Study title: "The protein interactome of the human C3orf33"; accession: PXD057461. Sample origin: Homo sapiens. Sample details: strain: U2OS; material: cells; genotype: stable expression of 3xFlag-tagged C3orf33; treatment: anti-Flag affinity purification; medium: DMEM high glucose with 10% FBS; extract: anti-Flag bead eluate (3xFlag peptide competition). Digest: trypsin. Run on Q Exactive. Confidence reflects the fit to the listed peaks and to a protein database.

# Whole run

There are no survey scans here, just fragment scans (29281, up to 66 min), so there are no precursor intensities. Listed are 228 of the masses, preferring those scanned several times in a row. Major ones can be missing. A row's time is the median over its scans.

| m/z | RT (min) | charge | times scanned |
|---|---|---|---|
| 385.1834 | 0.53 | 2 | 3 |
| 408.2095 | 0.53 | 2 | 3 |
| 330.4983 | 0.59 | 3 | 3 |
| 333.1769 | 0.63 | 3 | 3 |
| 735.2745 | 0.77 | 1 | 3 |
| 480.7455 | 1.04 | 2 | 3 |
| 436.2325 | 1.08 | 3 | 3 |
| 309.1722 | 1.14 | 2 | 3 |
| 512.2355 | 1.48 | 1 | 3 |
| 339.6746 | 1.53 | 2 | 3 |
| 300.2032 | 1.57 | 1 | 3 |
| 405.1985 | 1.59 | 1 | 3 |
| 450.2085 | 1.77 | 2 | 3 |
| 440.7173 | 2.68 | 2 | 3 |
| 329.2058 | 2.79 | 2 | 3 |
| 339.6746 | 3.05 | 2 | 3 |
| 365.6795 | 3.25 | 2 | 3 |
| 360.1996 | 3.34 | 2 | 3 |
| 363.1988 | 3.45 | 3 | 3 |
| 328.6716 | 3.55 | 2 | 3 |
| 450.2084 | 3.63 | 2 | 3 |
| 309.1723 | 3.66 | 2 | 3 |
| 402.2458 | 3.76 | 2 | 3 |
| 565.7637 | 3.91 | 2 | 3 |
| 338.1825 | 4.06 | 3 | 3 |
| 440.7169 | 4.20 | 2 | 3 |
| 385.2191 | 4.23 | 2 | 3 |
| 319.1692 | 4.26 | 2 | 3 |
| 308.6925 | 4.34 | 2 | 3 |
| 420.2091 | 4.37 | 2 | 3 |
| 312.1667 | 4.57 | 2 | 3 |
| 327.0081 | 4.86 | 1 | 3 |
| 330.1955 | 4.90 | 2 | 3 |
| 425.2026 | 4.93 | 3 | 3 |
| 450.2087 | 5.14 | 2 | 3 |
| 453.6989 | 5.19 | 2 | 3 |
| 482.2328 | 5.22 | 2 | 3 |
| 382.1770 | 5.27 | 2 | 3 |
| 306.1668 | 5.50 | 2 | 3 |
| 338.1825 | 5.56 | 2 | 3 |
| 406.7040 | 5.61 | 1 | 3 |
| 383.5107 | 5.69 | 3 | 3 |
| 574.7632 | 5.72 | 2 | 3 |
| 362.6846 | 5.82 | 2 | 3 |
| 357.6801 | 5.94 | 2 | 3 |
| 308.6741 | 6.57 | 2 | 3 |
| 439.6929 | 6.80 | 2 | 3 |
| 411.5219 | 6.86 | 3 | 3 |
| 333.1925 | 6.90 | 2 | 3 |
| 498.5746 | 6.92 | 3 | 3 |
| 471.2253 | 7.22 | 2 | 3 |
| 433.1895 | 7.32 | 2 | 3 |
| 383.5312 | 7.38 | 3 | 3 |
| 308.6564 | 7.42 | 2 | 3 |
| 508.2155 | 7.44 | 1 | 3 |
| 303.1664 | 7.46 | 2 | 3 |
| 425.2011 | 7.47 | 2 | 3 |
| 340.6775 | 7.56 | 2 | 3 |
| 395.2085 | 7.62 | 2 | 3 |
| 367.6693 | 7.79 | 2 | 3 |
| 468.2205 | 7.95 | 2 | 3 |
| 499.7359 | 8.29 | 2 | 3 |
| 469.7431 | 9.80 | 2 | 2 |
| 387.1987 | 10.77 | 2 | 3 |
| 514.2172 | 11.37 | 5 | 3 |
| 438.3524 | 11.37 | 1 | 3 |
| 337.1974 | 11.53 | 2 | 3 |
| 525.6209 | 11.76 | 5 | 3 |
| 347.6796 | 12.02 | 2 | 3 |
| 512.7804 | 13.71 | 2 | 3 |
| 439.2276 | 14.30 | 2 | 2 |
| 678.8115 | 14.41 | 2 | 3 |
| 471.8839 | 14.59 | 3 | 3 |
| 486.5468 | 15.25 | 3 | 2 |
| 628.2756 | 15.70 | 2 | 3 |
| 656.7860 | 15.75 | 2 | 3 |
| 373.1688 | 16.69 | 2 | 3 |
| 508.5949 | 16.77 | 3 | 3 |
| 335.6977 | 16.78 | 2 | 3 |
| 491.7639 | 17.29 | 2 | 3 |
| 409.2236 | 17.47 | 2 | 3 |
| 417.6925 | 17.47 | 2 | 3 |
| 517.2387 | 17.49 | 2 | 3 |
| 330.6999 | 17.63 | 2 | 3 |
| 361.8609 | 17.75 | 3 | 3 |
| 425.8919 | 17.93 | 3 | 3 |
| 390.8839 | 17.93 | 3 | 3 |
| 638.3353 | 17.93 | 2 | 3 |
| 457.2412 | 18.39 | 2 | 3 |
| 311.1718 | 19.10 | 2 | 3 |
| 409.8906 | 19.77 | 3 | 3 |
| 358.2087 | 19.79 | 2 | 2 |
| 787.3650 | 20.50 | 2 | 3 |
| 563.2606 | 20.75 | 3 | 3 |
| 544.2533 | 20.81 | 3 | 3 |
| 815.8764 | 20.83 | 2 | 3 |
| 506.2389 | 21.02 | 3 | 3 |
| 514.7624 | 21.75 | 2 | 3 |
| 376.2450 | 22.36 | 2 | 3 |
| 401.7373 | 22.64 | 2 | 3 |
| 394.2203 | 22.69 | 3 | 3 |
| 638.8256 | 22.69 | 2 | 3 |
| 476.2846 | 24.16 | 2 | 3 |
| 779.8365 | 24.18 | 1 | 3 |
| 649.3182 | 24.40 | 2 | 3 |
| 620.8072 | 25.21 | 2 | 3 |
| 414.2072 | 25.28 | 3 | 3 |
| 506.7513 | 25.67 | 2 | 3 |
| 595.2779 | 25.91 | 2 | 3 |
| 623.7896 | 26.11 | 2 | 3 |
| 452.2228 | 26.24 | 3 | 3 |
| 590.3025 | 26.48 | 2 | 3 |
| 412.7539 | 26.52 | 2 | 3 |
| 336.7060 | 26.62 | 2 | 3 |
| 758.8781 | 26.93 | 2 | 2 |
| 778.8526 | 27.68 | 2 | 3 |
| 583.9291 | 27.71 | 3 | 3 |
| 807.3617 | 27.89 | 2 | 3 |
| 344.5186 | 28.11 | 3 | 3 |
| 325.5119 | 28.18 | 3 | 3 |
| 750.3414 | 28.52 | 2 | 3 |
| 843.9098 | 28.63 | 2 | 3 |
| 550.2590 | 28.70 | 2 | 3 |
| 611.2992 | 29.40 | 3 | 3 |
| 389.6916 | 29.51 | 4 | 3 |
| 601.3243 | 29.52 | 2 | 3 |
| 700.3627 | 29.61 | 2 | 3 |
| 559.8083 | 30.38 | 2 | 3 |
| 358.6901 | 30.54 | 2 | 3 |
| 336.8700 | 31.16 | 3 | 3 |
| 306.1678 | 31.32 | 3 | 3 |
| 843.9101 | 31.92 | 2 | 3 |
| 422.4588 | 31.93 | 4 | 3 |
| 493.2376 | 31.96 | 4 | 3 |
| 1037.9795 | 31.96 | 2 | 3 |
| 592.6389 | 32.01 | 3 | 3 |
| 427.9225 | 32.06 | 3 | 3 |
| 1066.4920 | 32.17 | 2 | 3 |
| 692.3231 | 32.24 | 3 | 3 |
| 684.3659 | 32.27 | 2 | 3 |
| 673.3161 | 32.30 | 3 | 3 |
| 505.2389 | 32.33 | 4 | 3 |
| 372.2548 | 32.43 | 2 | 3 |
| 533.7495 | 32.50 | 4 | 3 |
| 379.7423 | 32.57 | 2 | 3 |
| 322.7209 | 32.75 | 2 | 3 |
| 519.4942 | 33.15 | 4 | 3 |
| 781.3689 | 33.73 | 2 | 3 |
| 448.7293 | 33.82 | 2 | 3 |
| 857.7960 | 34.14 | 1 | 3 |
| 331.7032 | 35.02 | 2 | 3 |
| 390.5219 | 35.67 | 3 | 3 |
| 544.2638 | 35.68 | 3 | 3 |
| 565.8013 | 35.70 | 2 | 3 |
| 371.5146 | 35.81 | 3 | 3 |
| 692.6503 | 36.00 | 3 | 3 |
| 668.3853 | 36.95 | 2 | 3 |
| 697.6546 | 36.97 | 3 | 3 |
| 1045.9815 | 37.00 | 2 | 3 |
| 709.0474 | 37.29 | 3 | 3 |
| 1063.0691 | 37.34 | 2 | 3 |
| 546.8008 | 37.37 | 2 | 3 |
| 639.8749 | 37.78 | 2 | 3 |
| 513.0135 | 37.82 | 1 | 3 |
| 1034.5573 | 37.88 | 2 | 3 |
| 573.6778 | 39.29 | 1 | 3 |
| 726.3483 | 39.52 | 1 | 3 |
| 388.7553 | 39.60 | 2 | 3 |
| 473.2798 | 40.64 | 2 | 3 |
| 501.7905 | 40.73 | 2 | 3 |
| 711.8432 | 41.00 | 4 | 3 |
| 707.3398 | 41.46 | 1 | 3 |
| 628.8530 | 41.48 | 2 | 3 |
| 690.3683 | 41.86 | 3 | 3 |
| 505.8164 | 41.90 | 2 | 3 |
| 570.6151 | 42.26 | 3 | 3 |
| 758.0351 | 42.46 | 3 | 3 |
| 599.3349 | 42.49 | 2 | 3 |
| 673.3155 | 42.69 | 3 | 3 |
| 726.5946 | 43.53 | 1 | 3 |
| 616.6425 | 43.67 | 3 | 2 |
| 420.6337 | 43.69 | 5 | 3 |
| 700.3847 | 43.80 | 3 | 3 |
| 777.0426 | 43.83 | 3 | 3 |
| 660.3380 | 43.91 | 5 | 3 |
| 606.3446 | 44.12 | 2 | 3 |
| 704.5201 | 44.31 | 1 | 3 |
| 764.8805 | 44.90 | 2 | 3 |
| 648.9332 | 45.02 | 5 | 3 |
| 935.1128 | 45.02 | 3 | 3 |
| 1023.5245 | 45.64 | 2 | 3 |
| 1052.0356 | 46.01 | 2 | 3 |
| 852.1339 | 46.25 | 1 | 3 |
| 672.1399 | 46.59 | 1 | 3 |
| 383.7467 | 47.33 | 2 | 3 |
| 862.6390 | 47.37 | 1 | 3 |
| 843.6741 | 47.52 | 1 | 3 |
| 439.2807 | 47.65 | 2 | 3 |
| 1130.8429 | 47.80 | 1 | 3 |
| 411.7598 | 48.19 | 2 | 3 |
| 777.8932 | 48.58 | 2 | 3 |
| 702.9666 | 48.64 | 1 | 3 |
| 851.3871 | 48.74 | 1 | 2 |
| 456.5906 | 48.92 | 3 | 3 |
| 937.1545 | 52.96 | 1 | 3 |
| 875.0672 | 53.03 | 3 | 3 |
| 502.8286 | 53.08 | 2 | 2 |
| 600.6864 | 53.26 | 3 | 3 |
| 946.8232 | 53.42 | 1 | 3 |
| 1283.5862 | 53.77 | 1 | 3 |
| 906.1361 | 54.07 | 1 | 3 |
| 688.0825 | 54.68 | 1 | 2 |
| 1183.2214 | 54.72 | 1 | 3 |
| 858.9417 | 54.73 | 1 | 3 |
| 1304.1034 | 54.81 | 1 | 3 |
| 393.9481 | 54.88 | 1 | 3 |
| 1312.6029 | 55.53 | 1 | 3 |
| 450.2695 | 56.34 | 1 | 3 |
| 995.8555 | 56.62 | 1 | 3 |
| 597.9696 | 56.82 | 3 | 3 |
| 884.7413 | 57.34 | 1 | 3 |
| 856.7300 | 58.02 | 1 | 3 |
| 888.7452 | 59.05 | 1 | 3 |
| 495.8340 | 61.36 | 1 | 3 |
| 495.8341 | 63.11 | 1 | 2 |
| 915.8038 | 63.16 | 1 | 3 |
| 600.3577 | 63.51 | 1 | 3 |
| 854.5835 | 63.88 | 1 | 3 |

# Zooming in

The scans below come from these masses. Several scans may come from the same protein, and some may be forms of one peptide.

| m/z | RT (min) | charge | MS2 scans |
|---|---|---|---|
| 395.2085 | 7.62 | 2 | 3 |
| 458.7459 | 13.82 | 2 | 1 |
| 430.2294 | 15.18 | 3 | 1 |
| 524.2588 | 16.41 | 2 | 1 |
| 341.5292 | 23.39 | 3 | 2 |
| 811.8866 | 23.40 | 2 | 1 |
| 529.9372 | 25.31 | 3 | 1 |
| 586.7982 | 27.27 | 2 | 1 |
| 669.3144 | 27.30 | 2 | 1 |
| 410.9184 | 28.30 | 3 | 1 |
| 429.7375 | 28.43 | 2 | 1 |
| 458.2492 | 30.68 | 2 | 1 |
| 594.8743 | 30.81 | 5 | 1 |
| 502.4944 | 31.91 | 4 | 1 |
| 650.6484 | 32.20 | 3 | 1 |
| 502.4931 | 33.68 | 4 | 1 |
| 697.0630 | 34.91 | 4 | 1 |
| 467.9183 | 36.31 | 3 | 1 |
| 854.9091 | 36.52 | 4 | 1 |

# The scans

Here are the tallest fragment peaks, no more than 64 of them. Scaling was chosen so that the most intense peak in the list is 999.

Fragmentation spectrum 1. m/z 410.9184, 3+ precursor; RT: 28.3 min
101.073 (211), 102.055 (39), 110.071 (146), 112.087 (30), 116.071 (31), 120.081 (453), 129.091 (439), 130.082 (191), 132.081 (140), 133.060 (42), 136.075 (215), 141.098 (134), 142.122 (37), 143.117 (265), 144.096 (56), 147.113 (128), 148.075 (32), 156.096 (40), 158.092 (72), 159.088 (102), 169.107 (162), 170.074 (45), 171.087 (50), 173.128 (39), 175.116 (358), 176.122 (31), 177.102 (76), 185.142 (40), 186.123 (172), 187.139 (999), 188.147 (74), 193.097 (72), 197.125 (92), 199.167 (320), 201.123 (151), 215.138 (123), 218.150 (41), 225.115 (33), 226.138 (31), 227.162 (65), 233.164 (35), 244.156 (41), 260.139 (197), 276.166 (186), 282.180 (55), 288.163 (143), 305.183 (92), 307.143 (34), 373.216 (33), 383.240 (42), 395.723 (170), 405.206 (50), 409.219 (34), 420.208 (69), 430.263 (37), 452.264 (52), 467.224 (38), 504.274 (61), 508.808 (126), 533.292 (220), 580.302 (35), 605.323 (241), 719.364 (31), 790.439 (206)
Matches:
1. TLLIK[Carbamidomethyl]TVETR (90%)
Marked peaks:
m/z 102.055: immonium E
m/z 112.087: immonium R-NH3
m/z 158.092: y1-NH3
m/z 175.116: y1
m/z 197.125: b2-H2O
m/z 215.138: b2
m/z 276.166: y2
m/z 395.723: y6++
m/z 405.206: y3
m/z 452.264: y7++
m/z 504.274: y4
m/z 508.808: y8++
m/z 605.323: y5
m/z 790.439: y6

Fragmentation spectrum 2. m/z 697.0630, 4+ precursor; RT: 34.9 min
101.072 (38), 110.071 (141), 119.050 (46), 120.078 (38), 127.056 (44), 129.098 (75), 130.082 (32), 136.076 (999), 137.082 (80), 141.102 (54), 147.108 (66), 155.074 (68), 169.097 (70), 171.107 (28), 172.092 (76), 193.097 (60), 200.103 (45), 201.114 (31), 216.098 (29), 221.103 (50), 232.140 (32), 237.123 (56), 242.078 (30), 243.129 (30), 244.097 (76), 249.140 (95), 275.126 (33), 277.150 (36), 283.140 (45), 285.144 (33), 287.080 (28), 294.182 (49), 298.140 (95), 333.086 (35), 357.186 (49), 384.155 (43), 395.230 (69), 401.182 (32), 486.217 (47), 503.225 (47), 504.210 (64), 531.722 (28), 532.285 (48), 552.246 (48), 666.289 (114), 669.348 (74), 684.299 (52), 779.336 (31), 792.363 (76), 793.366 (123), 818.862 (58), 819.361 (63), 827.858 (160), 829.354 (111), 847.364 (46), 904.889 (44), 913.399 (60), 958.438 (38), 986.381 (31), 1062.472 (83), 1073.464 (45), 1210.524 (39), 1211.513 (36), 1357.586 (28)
Matches:
1. QATYGYYLGNPAEFHDSSDHHTFK (99%)
Marked peaks:
m/z 101.072: a1
m/z 110.071: immonium H
m/z 120.078: immonium F
m/z 136.076: immonium Y
m/z 141.102: int(PA-CO)
m/z 169.097: int(PA)
m/z 200.103: b2
m/z 275.126: int(HH)
m/z 283.140: b3-H2O
m/z 294.182: y2
m/z 298.140: int(PAE)
m/z 384.155: int(YGY)
m/z 395.230: y3
m/z 503.225: b5-H2O
m/z 504.210: b5-NH3
m/z 532.285: y4
m/z 552.246: y14+++
m/z 666.289: b6-H2O
m/z 669.348: y5
m/z 684.299: b6
m/z 779.336: y13++
m/z 818.862: y14-H2O++
m/z 819.361: y14-H2O++ 13C
m/z 827.858: y14++
m/z 829.354: b7-H2O
m/z 847.364: b7
m/z 904.889: y16-NH3++
m/z 913.399: y16++
m/z 958.438: y8
m/z 1073.464: y9
m/z 1210.524: y10
m/z 1357.586: y11

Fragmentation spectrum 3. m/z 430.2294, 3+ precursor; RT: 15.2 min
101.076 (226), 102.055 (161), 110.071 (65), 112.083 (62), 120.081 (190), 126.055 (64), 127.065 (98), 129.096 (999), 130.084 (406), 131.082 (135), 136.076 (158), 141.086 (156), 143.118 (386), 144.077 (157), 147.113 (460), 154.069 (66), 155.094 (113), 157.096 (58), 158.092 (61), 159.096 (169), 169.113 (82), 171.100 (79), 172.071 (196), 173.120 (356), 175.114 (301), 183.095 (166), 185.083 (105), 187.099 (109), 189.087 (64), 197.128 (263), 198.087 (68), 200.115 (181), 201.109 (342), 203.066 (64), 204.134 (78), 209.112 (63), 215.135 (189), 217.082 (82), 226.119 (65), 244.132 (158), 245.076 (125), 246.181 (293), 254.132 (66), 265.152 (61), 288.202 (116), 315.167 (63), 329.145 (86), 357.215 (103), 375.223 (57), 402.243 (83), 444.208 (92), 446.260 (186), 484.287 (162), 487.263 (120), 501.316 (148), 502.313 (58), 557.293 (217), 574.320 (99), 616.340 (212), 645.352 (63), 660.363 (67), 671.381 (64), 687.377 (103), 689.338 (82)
Matches:
1. AKDELSAQAEVK (99%)
Marked peaks:
m/z 102.055: immonium E
m/z 130.084: y1-NH3
m/z 147.113: y1
m/z 246.181: y2
m/z 315.167: b3
m/z 329.145: int(QAE)
m/z 357.215: y3-H2O
m/z 375.223: y3
m/z 444.208: b4
m/z 446.260: y4
m/z 557.293: b5
m/z 574.320: y5
m/z 645.352: y6

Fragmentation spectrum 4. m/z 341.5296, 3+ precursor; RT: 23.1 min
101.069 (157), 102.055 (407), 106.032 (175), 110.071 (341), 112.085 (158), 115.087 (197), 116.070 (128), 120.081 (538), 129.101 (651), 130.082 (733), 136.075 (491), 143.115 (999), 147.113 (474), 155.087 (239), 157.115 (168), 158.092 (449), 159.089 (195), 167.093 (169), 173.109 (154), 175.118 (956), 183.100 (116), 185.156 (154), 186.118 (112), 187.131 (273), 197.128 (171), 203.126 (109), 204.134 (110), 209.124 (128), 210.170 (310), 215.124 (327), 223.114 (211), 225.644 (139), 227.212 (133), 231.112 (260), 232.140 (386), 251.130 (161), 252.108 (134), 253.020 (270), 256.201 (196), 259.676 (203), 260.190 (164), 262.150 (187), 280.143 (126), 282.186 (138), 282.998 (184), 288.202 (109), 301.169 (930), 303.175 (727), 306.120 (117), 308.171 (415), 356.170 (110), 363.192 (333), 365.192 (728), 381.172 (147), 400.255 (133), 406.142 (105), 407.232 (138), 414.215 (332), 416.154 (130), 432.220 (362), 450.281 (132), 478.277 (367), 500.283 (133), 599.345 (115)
Matches:
1. [Carbamidomethyl]-IHGLLEAGR (40%)
2. IH[Carbamidomethyl]GLLEAGR (35%)
Marked peaks (best match):
m/z 102.055: immonium E
m/z 110.071: immonium H
m/z 143.115: a1
m/z 158.092: y1-NH3
m/z 175.118: y1
m/z 183.100: b3++
m/z 232.140: y2
m/z 303.175: y3
m/z 308.171: b2
m/z 365.192: b3
m/z 432.220: y4
m/z 450.281: a4
m/z 478.277: b4

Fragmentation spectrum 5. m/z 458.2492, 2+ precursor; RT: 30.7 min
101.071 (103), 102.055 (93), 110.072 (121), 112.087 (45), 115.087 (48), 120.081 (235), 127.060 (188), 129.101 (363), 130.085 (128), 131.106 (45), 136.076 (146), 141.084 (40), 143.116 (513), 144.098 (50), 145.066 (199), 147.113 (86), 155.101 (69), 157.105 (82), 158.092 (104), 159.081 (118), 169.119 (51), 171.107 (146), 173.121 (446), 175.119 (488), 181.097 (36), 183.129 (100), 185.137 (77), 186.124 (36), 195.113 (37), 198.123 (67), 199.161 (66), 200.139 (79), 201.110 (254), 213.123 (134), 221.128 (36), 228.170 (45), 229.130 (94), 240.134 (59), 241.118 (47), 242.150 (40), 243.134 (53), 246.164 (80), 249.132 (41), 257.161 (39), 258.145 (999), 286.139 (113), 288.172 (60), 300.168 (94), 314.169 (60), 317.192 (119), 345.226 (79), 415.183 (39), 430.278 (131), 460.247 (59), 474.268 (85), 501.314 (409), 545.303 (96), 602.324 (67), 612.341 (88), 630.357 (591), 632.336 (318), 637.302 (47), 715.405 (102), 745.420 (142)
Matches:
1. [Carbamidomethyl]-DLEAIAAR (60%)
2. D[Carbamidomethyl]LEAIAAR (10%)
Marked peaks (best match):
m/z 102.055: immonium E
m/z 112.087: immonium R-NH3
m/z 158.092: y1-NH3
m/z 175.119: y1
m/z 229.130: y2-NH3
m/z 258.145: a2
m/z 286.139: b2
m/z 300.168: y3-NH3
m/z 314.169: int(LEA)
m/z 317.192: y3
m/z 415.183: b3
m/z 430.278: y4
m/z 501.314: y5
m/z 612.341: y6-H2O
m/z 630.357: y6

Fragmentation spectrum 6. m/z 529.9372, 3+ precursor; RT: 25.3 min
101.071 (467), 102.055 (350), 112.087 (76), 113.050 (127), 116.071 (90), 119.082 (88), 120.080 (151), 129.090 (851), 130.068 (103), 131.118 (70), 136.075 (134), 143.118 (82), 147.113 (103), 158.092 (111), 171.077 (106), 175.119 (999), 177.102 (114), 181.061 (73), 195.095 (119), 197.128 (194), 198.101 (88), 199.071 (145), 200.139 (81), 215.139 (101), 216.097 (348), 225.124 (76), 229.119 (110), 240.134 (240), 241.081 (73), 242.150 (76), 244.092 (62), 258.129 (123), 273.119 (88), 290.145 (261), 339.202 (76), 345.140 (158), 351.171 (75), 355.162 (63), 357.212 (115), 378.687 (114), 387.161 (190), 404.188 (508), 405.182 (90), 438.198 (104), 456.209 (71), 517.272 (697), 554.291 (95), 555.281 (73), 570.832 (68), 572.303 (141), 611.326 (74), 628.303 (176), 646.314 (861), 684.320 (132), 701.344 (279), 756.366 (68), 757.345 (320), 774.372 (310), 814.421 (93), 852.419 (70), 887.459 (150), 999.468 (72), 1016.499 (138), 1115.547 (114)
Matches:
1. TNEKVELQELNDR (99%)
Marked peaks:
m/z 101.071: immonium Q
m/z 102.055: immonium E
m/z 112.087: immonium R-NH3
m/z 158.092: y1-NH3
m/z 175.119: y1
m/z 199.071: b2-NH3
m/z 216.097: b2
m/z 229.119: int(VE)
m/z 242.150: int(LQ)
m/z 244.092: int(NE)
m/z 273.119: y2-NH3
m/z 290.145: y2
m/z 339.202: int(EKV-H2O)
m/z 345.140: b3
m/z 357.212: int(EKV)
m/z 378.687: y6-H2O++
m/z 387.161: y3-NH3
m/z 404.188: y3
m/z 456.209: b4-NH3
m/z 517.272: y4
m/z 554.291: b5-H2O
m/z 555.281: b5-NH3
m/z 572.303: b5
m/z 628.303: y5-H2O
m/z 646.314: y5
m/z 684.320: b6-NH3
m/z 701.344: b6
m/z 756.366: y6-H2O
m/z 757.345: y6-NH3
m/z 774.372: y6
m/z 814.421: b7
m/z 887.459: y7
m/z 999.468: y8-NH3
m/z 1016.499: y8

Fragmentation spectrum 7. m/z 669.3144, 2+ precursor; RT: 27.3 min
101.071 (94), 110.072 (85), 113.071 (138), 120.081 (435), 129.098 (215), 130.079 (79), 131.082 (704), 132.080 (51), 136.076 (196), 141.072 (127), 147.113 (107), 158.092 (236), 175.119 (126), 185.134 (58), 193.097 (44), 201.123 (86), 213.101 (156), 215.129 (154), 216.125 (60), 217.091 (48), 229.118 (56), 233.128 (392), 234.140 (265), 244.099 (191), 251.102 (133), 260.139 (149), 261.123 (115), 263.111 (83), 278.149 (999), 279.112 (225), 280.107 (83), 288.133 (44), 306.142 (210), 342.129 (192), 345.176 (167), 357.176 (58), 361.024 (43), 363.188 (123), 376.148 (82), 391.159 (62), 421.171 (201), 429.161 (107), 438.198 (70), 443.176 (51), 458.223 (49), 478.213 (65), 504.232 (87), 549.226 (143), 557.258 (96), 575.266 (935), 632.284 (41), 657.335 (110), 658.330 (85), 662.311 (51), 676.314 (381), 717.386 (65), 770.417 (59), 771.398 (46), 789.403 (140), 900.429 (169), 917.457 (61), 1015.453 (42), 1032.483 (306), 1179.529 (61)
Matches:
1. [Carbamidomethyl]-TFDQLTPDESK (65%)
Marked peaks:
m/z 101.071: immonium Q
m/z 120.081: immonium F
m/z 131.082: a1
m/z 147.113: y1
m/z 278.149: a2
m/z 288.133: y5++
m/z 306.142: b2
m/z 342.129: int(PDE)
m/z 345.176: y3-H2O
m/z 357.176: int(DQL)
m/z 363.188: y3
m/z 391.159: int(FDQ)
m/z 421.171: b3
m/z 429.161: int(PDES)
m/z 443.176: int(TPDE)
m/z 458.223: int(DQLT)
m/z 478.213: y4
m/z 549.226: b4
m/z 557.258: y5-H2O
m/z 575.266: y5
m/z 662.311: b5
m/z 676.314: y6
m/z 789.403: y7
m/z 900.429: y8-NH3
m/z 917.457: y8
m/z 1015.453: y9-NH3
m/z 1032.483: y9

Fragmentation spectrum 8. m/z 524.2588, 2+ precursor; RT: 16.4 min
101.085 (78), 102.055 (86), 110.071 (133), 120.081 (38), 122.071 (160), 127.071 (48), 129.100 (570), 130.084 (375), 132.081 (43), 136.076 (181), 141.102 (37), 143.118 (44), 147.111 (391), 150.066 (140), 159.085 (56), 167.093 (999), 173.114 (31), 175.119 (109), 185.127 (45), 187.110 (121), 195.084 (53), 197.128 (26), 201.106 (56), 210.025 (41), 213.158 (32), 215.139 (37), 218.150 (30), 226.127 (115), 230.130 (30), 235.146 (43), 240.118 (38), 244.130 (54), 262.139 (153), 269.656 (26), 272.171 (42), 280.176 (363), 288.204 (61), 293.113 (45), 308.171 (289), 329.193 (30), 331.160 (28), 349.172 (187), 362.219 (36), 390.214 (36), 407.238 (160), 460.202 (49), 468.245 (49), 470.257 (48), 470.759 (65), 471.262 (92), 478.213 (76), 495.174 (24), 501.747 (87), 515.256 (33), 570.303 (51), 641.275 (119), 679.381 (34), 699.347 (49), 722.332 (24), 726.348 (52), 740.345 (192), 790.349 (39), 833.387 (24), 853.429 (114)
Matches:
1. [Carbamidomethyl]-HLVYESDK (70%)
2. H[Carbamidomethyl]LVYESDK (20%)
Marked peaks (best match):
m/z 102.055: immonium E
m/z 110.071: immonium H
m/z 129.100: y1-H2O
m/z 130.084: y1-NH3
m/z 136.076: immonium Y
m/z 147.111: y1
m/z 167.093: a1
m/z 195.084: b1
m/z 213.158: int(LV)
m/z 244.130: y2-H2O
m/z 262.139: y2
m/z 280.176: a2
m/z 293.113: int(YE)
m/z 308.171: b2
m/z 331.160: y3-H2O
m/z 349.172: y3
m/z 407.238: b3
m/z 460.202: y4-H2O
m/z 478.213: y4
m/z 495.174: int(YESD)
m/z 515.256: prec-H2O++
m/z 570.303: b4
m/z 641.275: y5
m/z 699.347: b5
m/z 722.332: y6-H2O
m/z 740.345: y6
m/z 853.429: y7

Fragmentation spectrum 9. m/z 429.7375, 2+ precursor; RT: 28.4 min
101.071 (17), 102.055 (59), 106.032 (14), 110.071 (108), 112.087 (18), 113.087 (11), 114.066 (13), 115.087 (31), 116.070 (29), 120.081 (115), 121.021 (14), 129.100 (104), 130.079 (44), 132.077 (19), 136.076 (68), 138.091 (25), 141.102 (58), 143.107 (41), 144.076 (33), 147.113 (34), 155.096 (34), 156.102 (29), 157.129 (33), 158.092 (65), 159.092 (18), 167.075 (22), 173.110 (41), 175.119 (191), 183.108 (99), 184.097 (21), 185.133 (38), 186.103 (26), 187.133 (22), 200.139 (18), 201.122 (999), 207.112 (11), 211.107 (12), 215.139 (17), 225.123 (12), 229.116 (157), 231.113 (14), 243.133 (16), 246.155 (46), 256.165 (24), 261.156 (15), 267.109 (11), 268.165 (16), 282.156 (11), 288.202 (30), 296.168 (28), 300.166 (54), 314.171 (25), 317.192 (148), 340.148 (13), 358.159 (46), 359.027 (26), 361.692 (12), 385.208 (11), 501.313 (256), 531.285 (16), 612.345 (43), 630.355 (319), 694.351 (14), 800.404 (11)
Matches:
1. DLEAIAAR (95%)
Marked peaks:
m/z 102.055: immonium E
m/z 112.087: immonium R-NH3
m/z 158.092: y1-NH3
m/z 175.119: y1
m/z 201.122: a2
m/z 211.107: b2-H2O
m/z 215.139: int(LE-CO)
m/z 225.123: int(LE-H2O)
m/z 229.116: b2
m/z 243.133: int(LE)
m/z 246.155: y2
m/z 256.165: int(AIA)
m/z 300.166: y3-NH3
m/z 314.171: int(LEA)
m/z 317.192: y3
m/z 340.148: b3-H2O
m/z 358.159: b3
m/z 385.208: int(EAIA)
m/z 501.313: y5
m/z 612.345: y6-H2O
m/z 630.355: y6

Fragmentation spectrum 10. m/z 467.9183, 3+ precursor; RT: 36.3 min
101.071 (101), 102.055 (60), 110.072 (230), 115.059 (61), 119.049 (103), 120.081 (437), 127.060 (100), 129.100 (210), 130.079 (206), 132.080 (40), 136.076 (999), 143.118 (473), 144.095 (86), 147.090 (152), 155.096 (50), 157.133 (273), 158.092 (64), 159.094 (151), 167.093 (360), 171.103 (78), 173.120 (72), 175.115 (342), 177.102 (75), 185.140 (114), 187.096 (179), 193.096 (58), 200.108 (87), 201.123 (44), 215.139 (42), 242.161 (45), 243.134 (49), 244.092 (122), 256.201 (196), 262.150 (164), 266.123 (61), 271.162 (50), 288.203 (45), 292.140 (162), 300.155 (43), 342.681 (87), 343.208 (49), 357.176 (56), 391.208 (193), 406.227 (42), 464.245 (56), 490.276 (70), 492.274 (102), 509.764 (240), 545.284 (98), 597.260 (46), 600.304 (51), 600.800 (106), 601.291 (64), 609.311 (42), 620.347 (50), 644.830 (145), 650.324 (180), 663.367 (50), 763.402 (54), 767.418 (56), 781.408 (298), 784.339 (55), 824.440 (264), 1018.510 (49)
Matches:
1. LAQAH[Carbamidomethyl]GFQGFLR (90%)
Marked peaks:
m/z 101.071: immonium Q
m/z 110.072: immonium H
m/z 120.081: immonium F
m/z 157.133: a2
m/z 158.092: y1-NH3
m/z 288.203: y2
m/z 509.764: y8++
m/z 545.284: y9++
m/z 600.800: y10-NH3++
m/z 609.311: y10++
m/z 620.347: y5
m/z 644.830: y11++
m/z 767.418: y6
m/z 824.440: y7

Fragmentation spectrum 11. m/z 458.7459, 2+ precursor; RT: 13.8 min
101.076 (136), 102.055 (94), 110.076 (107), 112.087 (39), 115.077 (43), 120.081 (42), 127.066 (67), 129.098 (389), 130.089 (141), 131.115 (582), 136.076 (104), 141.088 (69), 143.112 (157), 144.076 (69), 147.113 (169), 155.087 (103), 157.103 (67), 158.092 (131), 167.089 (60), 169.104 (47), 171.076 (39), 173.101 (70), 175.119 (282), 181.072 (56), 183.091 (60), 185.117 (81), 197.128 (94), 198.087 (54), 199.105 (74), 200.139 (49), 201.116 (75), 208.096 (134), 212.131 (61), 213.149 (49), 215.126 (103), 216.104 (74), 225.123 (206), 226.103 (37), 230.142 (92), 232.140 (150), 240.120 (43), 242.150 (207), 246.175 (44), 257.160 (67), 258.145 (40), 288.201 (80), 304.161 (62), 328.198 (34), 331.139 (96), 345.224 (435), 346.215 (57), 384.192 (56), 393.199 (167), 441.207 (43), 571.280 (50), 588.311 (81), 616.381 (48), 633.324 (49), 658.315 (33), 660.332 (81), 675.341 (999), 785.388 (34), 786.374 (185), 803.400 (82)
Matches:
1. LQSQDLGR (99%)
Marked peaks:
m/z 112.087: immonium R-NH3
m/z 158.092: y1-NH3
m/z 175.119: y1
m/z 225.123: b2-NH3
m/z 232.140: y2
m/z 242.150: b2
m/z 328.198: y3-NH3
m/z 345.224: y3
m/z 393.199: y7-H2O++
m/z 571.280: y5-NH3
m/z 588.311: y5
m/z 658.315: y6-NH3
m/z 675.341: y6
m/z 785.388: y7-H2O
m/z 786.374: y7-NH3
m/z 803.400: y7

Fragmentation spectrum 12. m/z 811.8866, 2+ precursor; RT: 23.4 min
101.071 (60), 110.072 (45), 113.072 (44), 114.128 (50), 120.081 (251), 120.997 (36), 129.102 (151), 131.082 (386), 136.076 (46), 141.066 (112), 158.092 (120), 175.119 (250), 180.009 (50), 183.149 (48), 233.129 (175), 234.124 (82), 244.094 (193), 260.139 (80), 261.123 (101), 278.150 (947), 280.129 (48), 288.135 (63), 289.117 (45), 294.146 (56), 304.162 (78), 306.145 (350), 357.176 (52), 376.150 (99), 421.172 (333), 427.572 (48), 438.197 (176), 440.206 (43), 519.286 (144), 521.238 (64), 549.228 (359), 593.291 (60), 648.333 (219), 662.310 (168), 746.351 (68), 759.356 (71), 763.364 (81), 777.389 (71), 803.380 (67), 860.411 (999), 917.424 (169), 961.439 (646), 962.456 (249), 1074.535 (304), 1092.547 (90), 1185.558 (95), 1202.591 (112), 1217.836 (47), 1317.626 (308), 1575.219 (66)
Matches:
1. [Carbamidomethyl]-TFDQLTPDESKER (75%)
Marked peaks:
m/z 101.071: immonium Q
m/z 120.081: immonium F
m/z 131.082: a1
m/z 158.092: y1-NH3
m/z 175.119: y1
m/z 244.094: int(DQ)
m/z 278.150: a2
m/z 288.135: b2-H2O
m/z 304.162: y2
m/z 306.145: b2
m/z 357.176: int(DQL)
m/z 421.172: b3
m/z 519.286: y4
m/z 521.238: a4
m/z 549.228: b4
m/z 593.291: y10-NH3++
m/z 648.333: y5
m/z 662.310: b5
m/z 763.364: b6
m/z 803.380: prec-NH3++
m/z 860.411: b7
m/z 961.439: y8
m/z 1074.535: y9
m/z 1185.558: y10-NH3
m/z 1202.591: y10
m/z 1317.626: y11

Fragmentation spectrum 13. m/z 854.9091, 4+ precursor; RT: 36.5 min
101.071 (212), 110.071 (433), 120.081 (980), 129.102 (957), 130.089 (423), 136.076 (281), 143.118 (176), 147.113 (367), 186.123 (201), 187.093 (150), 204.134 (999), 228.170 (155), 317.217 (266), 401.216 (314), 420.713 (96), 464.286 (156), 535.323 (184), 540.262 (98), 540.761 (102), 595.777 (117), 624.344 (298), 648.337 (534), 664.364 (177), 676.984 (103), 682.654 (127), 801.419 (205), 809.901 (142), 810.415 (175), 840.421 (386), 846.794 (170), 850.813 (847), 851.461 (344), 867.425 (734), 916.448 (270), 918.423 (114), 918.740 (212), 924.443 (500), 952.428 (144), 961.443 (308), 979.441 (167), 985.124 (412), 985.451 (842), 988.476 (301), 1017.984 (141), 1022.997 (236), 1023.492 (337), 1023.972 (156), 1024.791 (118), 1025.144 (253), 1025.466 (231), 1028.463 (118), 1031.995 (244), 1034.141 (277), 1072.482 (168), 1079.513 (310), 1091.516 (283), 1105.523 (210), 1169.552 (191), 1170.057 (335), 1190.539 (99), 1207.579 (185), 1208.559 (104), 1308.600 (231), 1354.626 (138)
Matches:
1. [Carbamidomethyl]-VVRPDSELGERPPEDNQSFQYDHEAFLGK (50%)
2. VVRPD[Carbamidomethyl]SELGERPPEDNQSFQYDHEAFLGK (10%)
Marked peaks (best match):
m/z 101.071: immonium Q
m/z 110.071: immonium H
m/z 120.081: immonium F
m/z 129.102: a1
m/z 130.089: y1-NH3
m/z 136.076: immonium Y
m/z 147.113: y1
m/z 186.123: y2-H2O
m/z 204.134: y2
m/z 228.170: a2
m/z 317.217: y3
m/z 401.216: y7++
m/z 420.713: b7++
m/z 464.286: y4
m/z 535.323: y5
m/z 540.262: y9++
m/z 540.761: y9++ 13C
m/z 595.777: y10-NH3++
m/z 624.344: b5
m/z 648.337: b11++
m/z 664.364: y6
m/z 801.419: y7
m/z 809.901: b14++
m/z 840.421: b7
m/z 867.425: b15++
m/z 916.448: y8
m/z 918.423: b23+++
m/z 924.443: b16++
m/z 961.443: b24+++
m/z 985.124: b25+++
m/z 985.451: b25+++ 13C
m/z 988.476: b17++
m/z 1022.997: b18-H2O++
m/z 1023.492: b18-H2O++ 13C
m/z 1031.995: b18++
m/z 1034.141: b26+++
m/z 1079.513: y9
m/z 1105.523: b19++
m/z 1169.552: b20++
m/z 1170.057: b20++ 13C
m/z 1190.539: y10-NH3
m/z 1207.579: y10
m/z 1308.600: b22++
m/z 1354.626: y11

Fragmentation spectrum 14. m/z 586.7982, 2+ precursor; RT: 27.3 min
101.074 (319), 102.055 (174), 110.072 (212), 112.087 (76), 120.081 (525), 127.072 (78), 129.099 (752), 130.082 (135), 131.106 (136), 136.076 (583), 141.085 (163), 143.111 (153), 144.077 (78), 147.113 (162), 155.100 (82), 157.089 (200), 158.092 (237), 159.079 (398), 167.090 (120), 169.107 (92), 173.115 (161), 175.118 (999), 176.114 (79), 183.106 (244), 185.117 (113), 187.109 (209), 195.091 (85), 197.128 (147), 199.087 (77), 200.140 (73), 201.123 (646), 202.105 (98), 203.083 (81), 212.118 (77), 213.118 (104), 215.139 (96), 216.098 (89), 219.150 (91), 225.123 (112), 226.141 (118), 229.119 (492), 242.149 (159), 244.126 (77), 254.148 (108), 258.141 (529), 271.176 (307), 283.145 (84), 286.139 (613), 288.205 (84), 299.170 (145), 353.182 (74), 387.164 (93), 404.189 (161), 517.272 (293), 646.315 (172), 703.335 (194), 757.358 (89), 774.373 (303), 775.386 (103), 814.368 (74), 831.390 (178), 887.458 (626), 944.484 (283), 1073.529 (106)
Matches:
1. VE[Carbamidomethyl]LQELNDR (45%)
2. VELQE[Carbamidomethyl]LNDR (15%)
3. [Carbamidomethyl]-VELQELNDR (10%)
Marked peaks (best match):
m/z 102.055: immonium E
m/z 112.087: immonium R-NH3
m/z 158.092: y1-NH3
m/z 175.118: y1
m/z 258.141: a2
m/z 286.139: b2
m/z 387.164: y3-NH3
m/z 404.189: y3
m/z 517.272: y4
m/z 646.315: y5
m/z 774.373: y6
m/z 887.458: y7
m/z 1073.529: y8

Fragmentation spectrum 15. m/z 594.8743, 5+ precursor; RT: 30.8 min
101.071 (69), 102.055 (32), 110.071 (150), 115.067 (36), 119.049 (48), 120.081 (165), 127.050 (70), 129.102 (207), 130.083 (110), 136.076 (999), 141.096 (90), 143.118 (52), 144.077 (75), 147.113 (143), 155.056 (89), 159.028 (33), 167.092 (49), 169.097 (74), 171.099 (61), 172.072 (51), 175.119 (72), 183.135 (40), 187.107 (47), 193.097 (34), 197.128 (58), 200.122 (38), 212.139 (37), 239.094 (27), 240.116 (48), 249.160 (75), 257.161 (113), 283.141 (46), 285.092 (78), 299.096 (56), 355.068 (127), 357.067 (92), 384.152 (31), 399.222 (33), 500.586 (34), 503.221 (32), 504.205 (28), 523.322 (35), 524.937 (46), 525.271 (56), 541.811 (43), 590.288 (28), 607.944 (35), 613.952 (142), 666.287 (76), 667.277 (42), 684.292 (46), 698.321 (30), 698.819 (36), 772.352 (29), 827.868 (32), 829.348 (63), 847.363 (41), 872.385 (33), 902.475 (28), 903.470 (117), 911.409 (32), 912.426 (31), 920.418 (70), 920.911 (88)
Matches:
1. QATYGYYLGNPAEFH[Carbamidomethyl]DSSDHHTFKK (20%)
2. QATYGYYLGNPAEFHDSSDH[Carbamidomethyl]HTFKK (5%)
3. QATYGYYLGNPAEFHDSSDHH[Carbamidomethyl]TFKK (5%)
Marked peaks (best match):
m/z 101.071: a1
m/z 102.055: immonium E
m/z 110.071: immonium H
m/z 120.081: immonium F
m/z 129.102: y1-H2O
m/z 136.076: immonium Y
m/z 144.077: int(GN-CO)
m/z 147.113: y1
m/z 169.097: int(PA)
m/z 172.072: int(GN)
m/z 283.141: b3-H2O
m/z 384.152: int(YGY)
m/z 399.222: y6++
m/z 503.221: b5-H2O
m/z 504.205: b5-NH3
m/z 523.322: y4
m/z 613.952: y15+++
m/z 666.287: b6-H2O
m/z 667.277: b6-NH3
m/z 684.292: b6
m/z 698.321: y11++
m/z 698.819: y11++ 13C
m/z 827.868: y13-NH3++
m/z 829.348: b7-H2O
m/z 847.363: b7
m/z 911.409: y15-H2O++
m/z 920.418: y15++
m/z 920.911: y15++ 13C

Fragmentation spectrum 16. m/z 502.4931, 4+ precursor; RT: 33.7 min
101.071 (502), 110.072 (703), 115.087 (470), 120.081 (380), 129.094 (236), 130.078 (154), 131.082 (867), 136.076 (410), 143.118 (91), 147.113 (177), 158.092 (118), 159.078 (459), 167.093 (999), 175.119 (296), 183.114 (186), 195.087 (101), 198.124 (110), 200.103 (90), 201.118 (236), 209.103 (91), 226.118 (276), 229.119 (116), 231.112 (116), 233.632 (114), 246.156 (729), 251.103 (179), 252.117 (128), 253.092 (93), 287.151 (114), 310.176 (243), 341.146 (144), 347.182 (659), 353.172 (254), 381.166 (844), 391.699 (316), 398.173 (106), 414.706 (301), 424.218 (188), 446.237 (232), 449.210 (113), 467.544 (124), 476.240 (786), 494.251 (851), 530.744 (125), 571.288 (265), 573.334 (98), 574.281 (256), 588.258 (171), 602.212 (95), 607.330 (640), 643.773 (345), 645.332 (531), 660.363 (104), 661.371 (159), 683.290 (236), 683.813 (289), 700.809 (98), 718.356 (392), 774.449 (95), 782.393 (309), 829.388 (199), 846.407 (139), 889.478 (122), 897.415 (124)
Matches:
1. H[Carbamidomethyl]WILPQDYDHAQAEAR (50%)
2. [Carbamidomethyl]-HWILPQDYDHAQAEAR (35%)
Marked peaks (best match):
m/z 101.071: immonium Q
m/z 110.072: immonium H
m/z 136.076: immonium Y
m/z 158.092: y1-NH3
m/z 167.093: a1
m/z 175.119: y1
m/z 198.124: int(PQ-CO)
m/z 200.103: int(AQ)
m/z 209.103: int(HA)
m/z 226.118: int(PQ)
m/z 246.156: y2
m/z 253.092: int(DH)
m/z 341.146: int(PQD)
m/z 353.172: a2
m/z 381.166: b2
m/z 391.699: y7++
m/z 446.237: y4
m/z 449.210: y8++
m/z 467.544: y12+++
m/z 476.240: b3-H2O
m/z 494.251: b3
m/z 530.744: y9++
m/z 588.258: y10++
m/z 607.330: b4
m/z 643.773: y11-NH3++
m/z 645.332: y6
m/z 700.809: y12++
m/z 782.393: y7
m/z 897.415: y8

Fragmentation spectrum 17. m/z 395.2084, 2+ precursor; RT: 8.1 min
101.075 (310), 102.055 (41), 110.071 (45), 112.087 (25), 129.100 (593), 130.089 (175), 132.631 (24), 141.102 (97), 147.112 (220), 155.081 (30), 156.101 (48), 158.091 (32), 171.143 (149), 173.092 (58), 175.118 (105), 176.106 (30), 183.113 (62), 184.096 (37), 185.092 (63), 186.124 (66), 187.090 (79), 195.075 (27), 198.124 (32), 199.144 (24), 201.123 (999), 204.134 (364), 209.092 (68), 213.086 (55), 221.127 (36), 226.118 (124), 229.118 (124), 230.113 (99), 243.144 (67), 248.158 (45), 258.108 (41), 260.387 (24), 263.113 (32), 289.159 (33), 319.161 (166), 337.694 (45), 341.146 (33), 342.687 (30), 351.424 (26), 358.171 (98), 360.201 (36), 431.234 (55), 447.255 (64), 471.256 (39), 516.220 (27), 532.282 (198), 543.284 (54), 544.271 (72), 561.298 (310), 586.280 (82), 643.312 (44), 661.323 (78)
Matches:
1. DLNKDGK (99%)
Marked peaks:
m/z 129.100: y1-H2O
m/z 147.112: y1
m/z 186.124: y2-H2O
m/z 201.123: a2
m/z 204.134: y2
m/z 229.118: b2
m/z 243.144: int(NK)
m/z 319.161: y3
m/z 337.694: y6++
m/z 358.171: int(NKD)
m/z 447.255: y4
m/z 471.256: b4
m/z 543.284: y5-H2O
m/z 544.271: y5-NH3
m/z 561.298: y5
m/z 586.280: b5

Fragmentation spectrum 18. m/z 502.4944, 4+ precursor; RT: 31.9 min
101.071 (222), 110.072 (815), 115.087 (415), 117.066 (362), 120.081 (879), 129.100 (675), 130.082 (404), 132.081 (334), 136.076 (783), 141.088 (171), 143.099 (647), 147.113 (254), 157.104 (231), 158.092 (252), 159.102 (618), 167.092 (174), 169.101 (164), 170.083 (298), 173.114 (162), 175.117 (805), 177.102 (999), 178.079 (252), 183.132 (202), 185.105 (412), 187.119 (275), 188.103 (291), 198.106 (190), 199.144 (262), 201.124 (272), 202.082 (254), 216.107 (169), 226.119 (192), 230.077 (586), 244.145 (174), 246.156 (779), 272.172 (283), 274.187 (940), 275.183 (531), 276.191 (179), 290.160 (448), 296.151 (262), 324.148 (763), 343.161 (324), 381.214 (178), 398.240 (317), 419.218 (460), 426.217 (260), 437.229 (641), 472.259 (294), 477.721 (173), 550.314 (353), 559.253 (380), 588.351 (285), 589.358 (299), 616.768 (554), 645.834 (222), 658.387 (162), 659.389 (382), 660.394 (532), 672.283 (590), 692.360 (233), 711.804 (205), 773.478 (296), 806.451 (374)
Matches:
1. HWILPQDYDH[Carbamidomethyl]AQAEAR (60%)
2. HWILPQDYDHAQAE[Carbamidomethyl]AR (5%)
3. HWILPQDYD[Carbamidomethyl]HAQAEAR (5%)
Marked peaks (best match):
m/z 101.071: immonium Q
m/z 110.072: immonium H
m/z 136.076: immonium Y
m/z 158.092: y1-NH3
m/z 175.117: y1
m/z 188.103: y3++
m/z 246.156: y2
m/z 296.151: a2
m/z 324.148: b2
m/z 419.218: b3-H2O
m/z 437.229: b3
m/z 477.721: y8++
m/z 550.314: b4
m/z 559.253: y9++
m/z 616.768: y10++
m/z 672.283: y11-NH3++

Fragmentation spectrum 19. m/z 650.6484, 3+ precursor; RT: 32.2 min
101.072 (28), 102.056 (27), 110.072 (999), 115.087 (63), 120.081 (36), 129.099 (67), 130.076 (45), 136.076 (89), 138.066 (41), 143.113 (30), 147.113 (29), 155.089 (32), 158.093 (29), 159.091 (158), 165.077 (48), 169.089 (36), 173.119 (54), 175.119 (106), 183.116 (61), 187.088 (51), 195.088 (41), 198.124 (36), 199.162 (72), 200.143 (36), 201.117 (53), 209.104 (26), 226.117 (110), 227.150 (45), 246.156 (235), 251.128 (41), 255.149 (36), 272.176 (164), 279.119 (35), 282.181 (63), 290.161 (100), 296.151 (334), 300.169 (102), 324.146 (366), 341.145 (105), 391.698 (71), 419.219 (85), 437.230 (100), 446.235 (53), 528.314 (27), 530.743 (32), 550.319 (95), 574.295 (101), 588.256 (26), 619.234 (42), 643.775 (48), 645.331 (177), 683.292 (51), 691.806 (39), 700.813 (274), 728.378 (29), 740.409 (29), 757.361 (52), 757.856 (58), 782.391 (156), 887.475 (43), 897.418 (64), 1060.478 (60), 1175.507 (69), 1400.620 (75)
Matches:
1. HWILPQDYDHAQAEAR (99%)
Marked peaks:
m/z 101.072: immonium Q
m/z 102.056: immonium E
m/z 110.072: immonium H
m/z 136.076: immonium Y
m/z 158.093: y1-NH3
m/z 159.091: immonium W
m/z 175.119: y1
m/z 198.124: int(PQ-CO)
m/z 209.104: int(HA)
m/z 226.117: int(PQ)
m/z 246.156: y2
m/z 272.176: int(WI-CO)
m/z 296.151: a2
m/z 300.169: int(WI)
m/z 324.146: b2
m/z 341.145: int(PQD)
m/z 391.698: y7++
m/z 419.219: b3-H2O
m/z 437.230: b3
m/z 446.235: y4
m/z 530.743: y9++
m/z 550.319: b4
m/z 574.295: y5
m/z 588.256: y10++
m/z 619.234: int(PQDYD)
m/z 643.775: y11-NH3++
m/z 645.331: y6
m/z 691.806: y12-H2O++
m/z 700.813: y12++
m/z 757.361: y13++
m/z 757.856: y13++ 13C
m/z 782.391: y7
m/z 897.418: y8
m/z 1060.478: y9
m/z 1175.507: y10
m/z 1400.620: y12

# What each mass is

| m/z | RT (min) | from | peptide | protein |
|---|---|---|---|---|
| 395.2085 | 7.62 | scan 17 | DLNKDGK | RCN1 (or a close relative) |
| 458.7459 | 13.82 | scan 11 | LQSQDLGR | SPTBN2 |
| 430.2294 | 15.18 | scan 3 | AKDELSAQAEVK | SPTBN2 |
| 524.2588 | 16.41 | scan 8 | [Carbamidomethyl]-HLVYESDK (site uncertain) | RCN1 |
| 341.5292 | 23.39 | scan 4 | [Carbamidomethyl]-IHGLLEAGR (only a guess) | SPTBN2, if the peptide is right |
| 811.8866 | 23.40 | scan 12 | [Carbamidomethyl]-TFDQLTPDESKER (uncertain) | RCN1, if the peptide is right |
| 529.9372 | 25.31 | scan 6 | TNEKVELQELNDR | VIM (or a close relative) |
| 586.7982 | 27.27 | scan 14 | VE[Carbamidomethyl]LQELNDR (only a guess) | VIM (or a close relative), if the peptide is right |
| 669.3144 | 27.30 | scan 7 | [Carbamidomethyl]-TFDQLTPDESK (uncertain) | RCN1, if the peptide is right |
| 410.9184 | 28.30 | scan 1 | TLLIK[Carbamidomethyl]TVETR | VIM |
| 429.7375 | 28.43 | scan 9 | DLEAIAAR | SPTBN2 |
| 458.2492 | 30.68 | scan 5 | [Carbamidomethyl]-DLEAIAAR (uncertain) | SPTBN2, if the peptide is right |
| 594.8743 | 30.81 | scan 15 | QATYGYYLGNPAEFH[Carbamidomethyl]DSSDHHTFKK (only a guess) | RCN1, if the peptide is right |
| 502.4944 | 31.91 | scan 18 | HWILPQDYDH[Carbamidomethyl]AQAEAR (uncertain) | RCN1, if the peptide is right |
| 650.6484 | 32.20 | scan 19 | HWILPQDYDHAQAEAR | RCN1 |
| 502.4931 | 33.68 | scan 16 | H[Carbamidomethyl]WILPQDYDHAQAEAR (site uncertain) | RCN1 |
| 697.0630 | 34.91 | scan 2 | QATYGYYLGNPAEFHDSSDHHTFK | RCN1 |
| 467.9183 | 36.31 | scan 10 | LAQAH[Carbamidomethyl]GFQGFLR | SPTBN2 |
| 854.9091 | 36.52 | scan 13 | [Carbamidomethyl]-VVRPDSELGERPPEDNQSFQYDHEAFLGK (only a guess) | RCN1, if the peptide is right |

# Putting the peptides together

- Scans 1 and 6: 2 peptides of Vimentin (VIM, P08670). These scans cover residues 101-113 and 441-450 of its 466 residues. 1 of the peptides could also come from a close relative. Scan 14 may belong here too.
- Scans 2, 8, 16, 17 and 19: 4 peptides of Reticulocalbin-1 (RCN1, Q15293). These scans cover residues 142-165, 257-263 and 271-294 of its 331 residues. 1 of the peptides could also come from a close relative. Scans 7, 12, 13, 15 and 18 may belong here too.
- Scans 3, 9, 10 and 11: 4 peptides of Spectrin beta chain, non-erythrocytic 2 (SPTBN2, O15020). These scans cover residues 554-561, 1007-1014, 1168-1179 and 1617-1628 of its 2390 residues. Scans 4 and 5 may belong here too.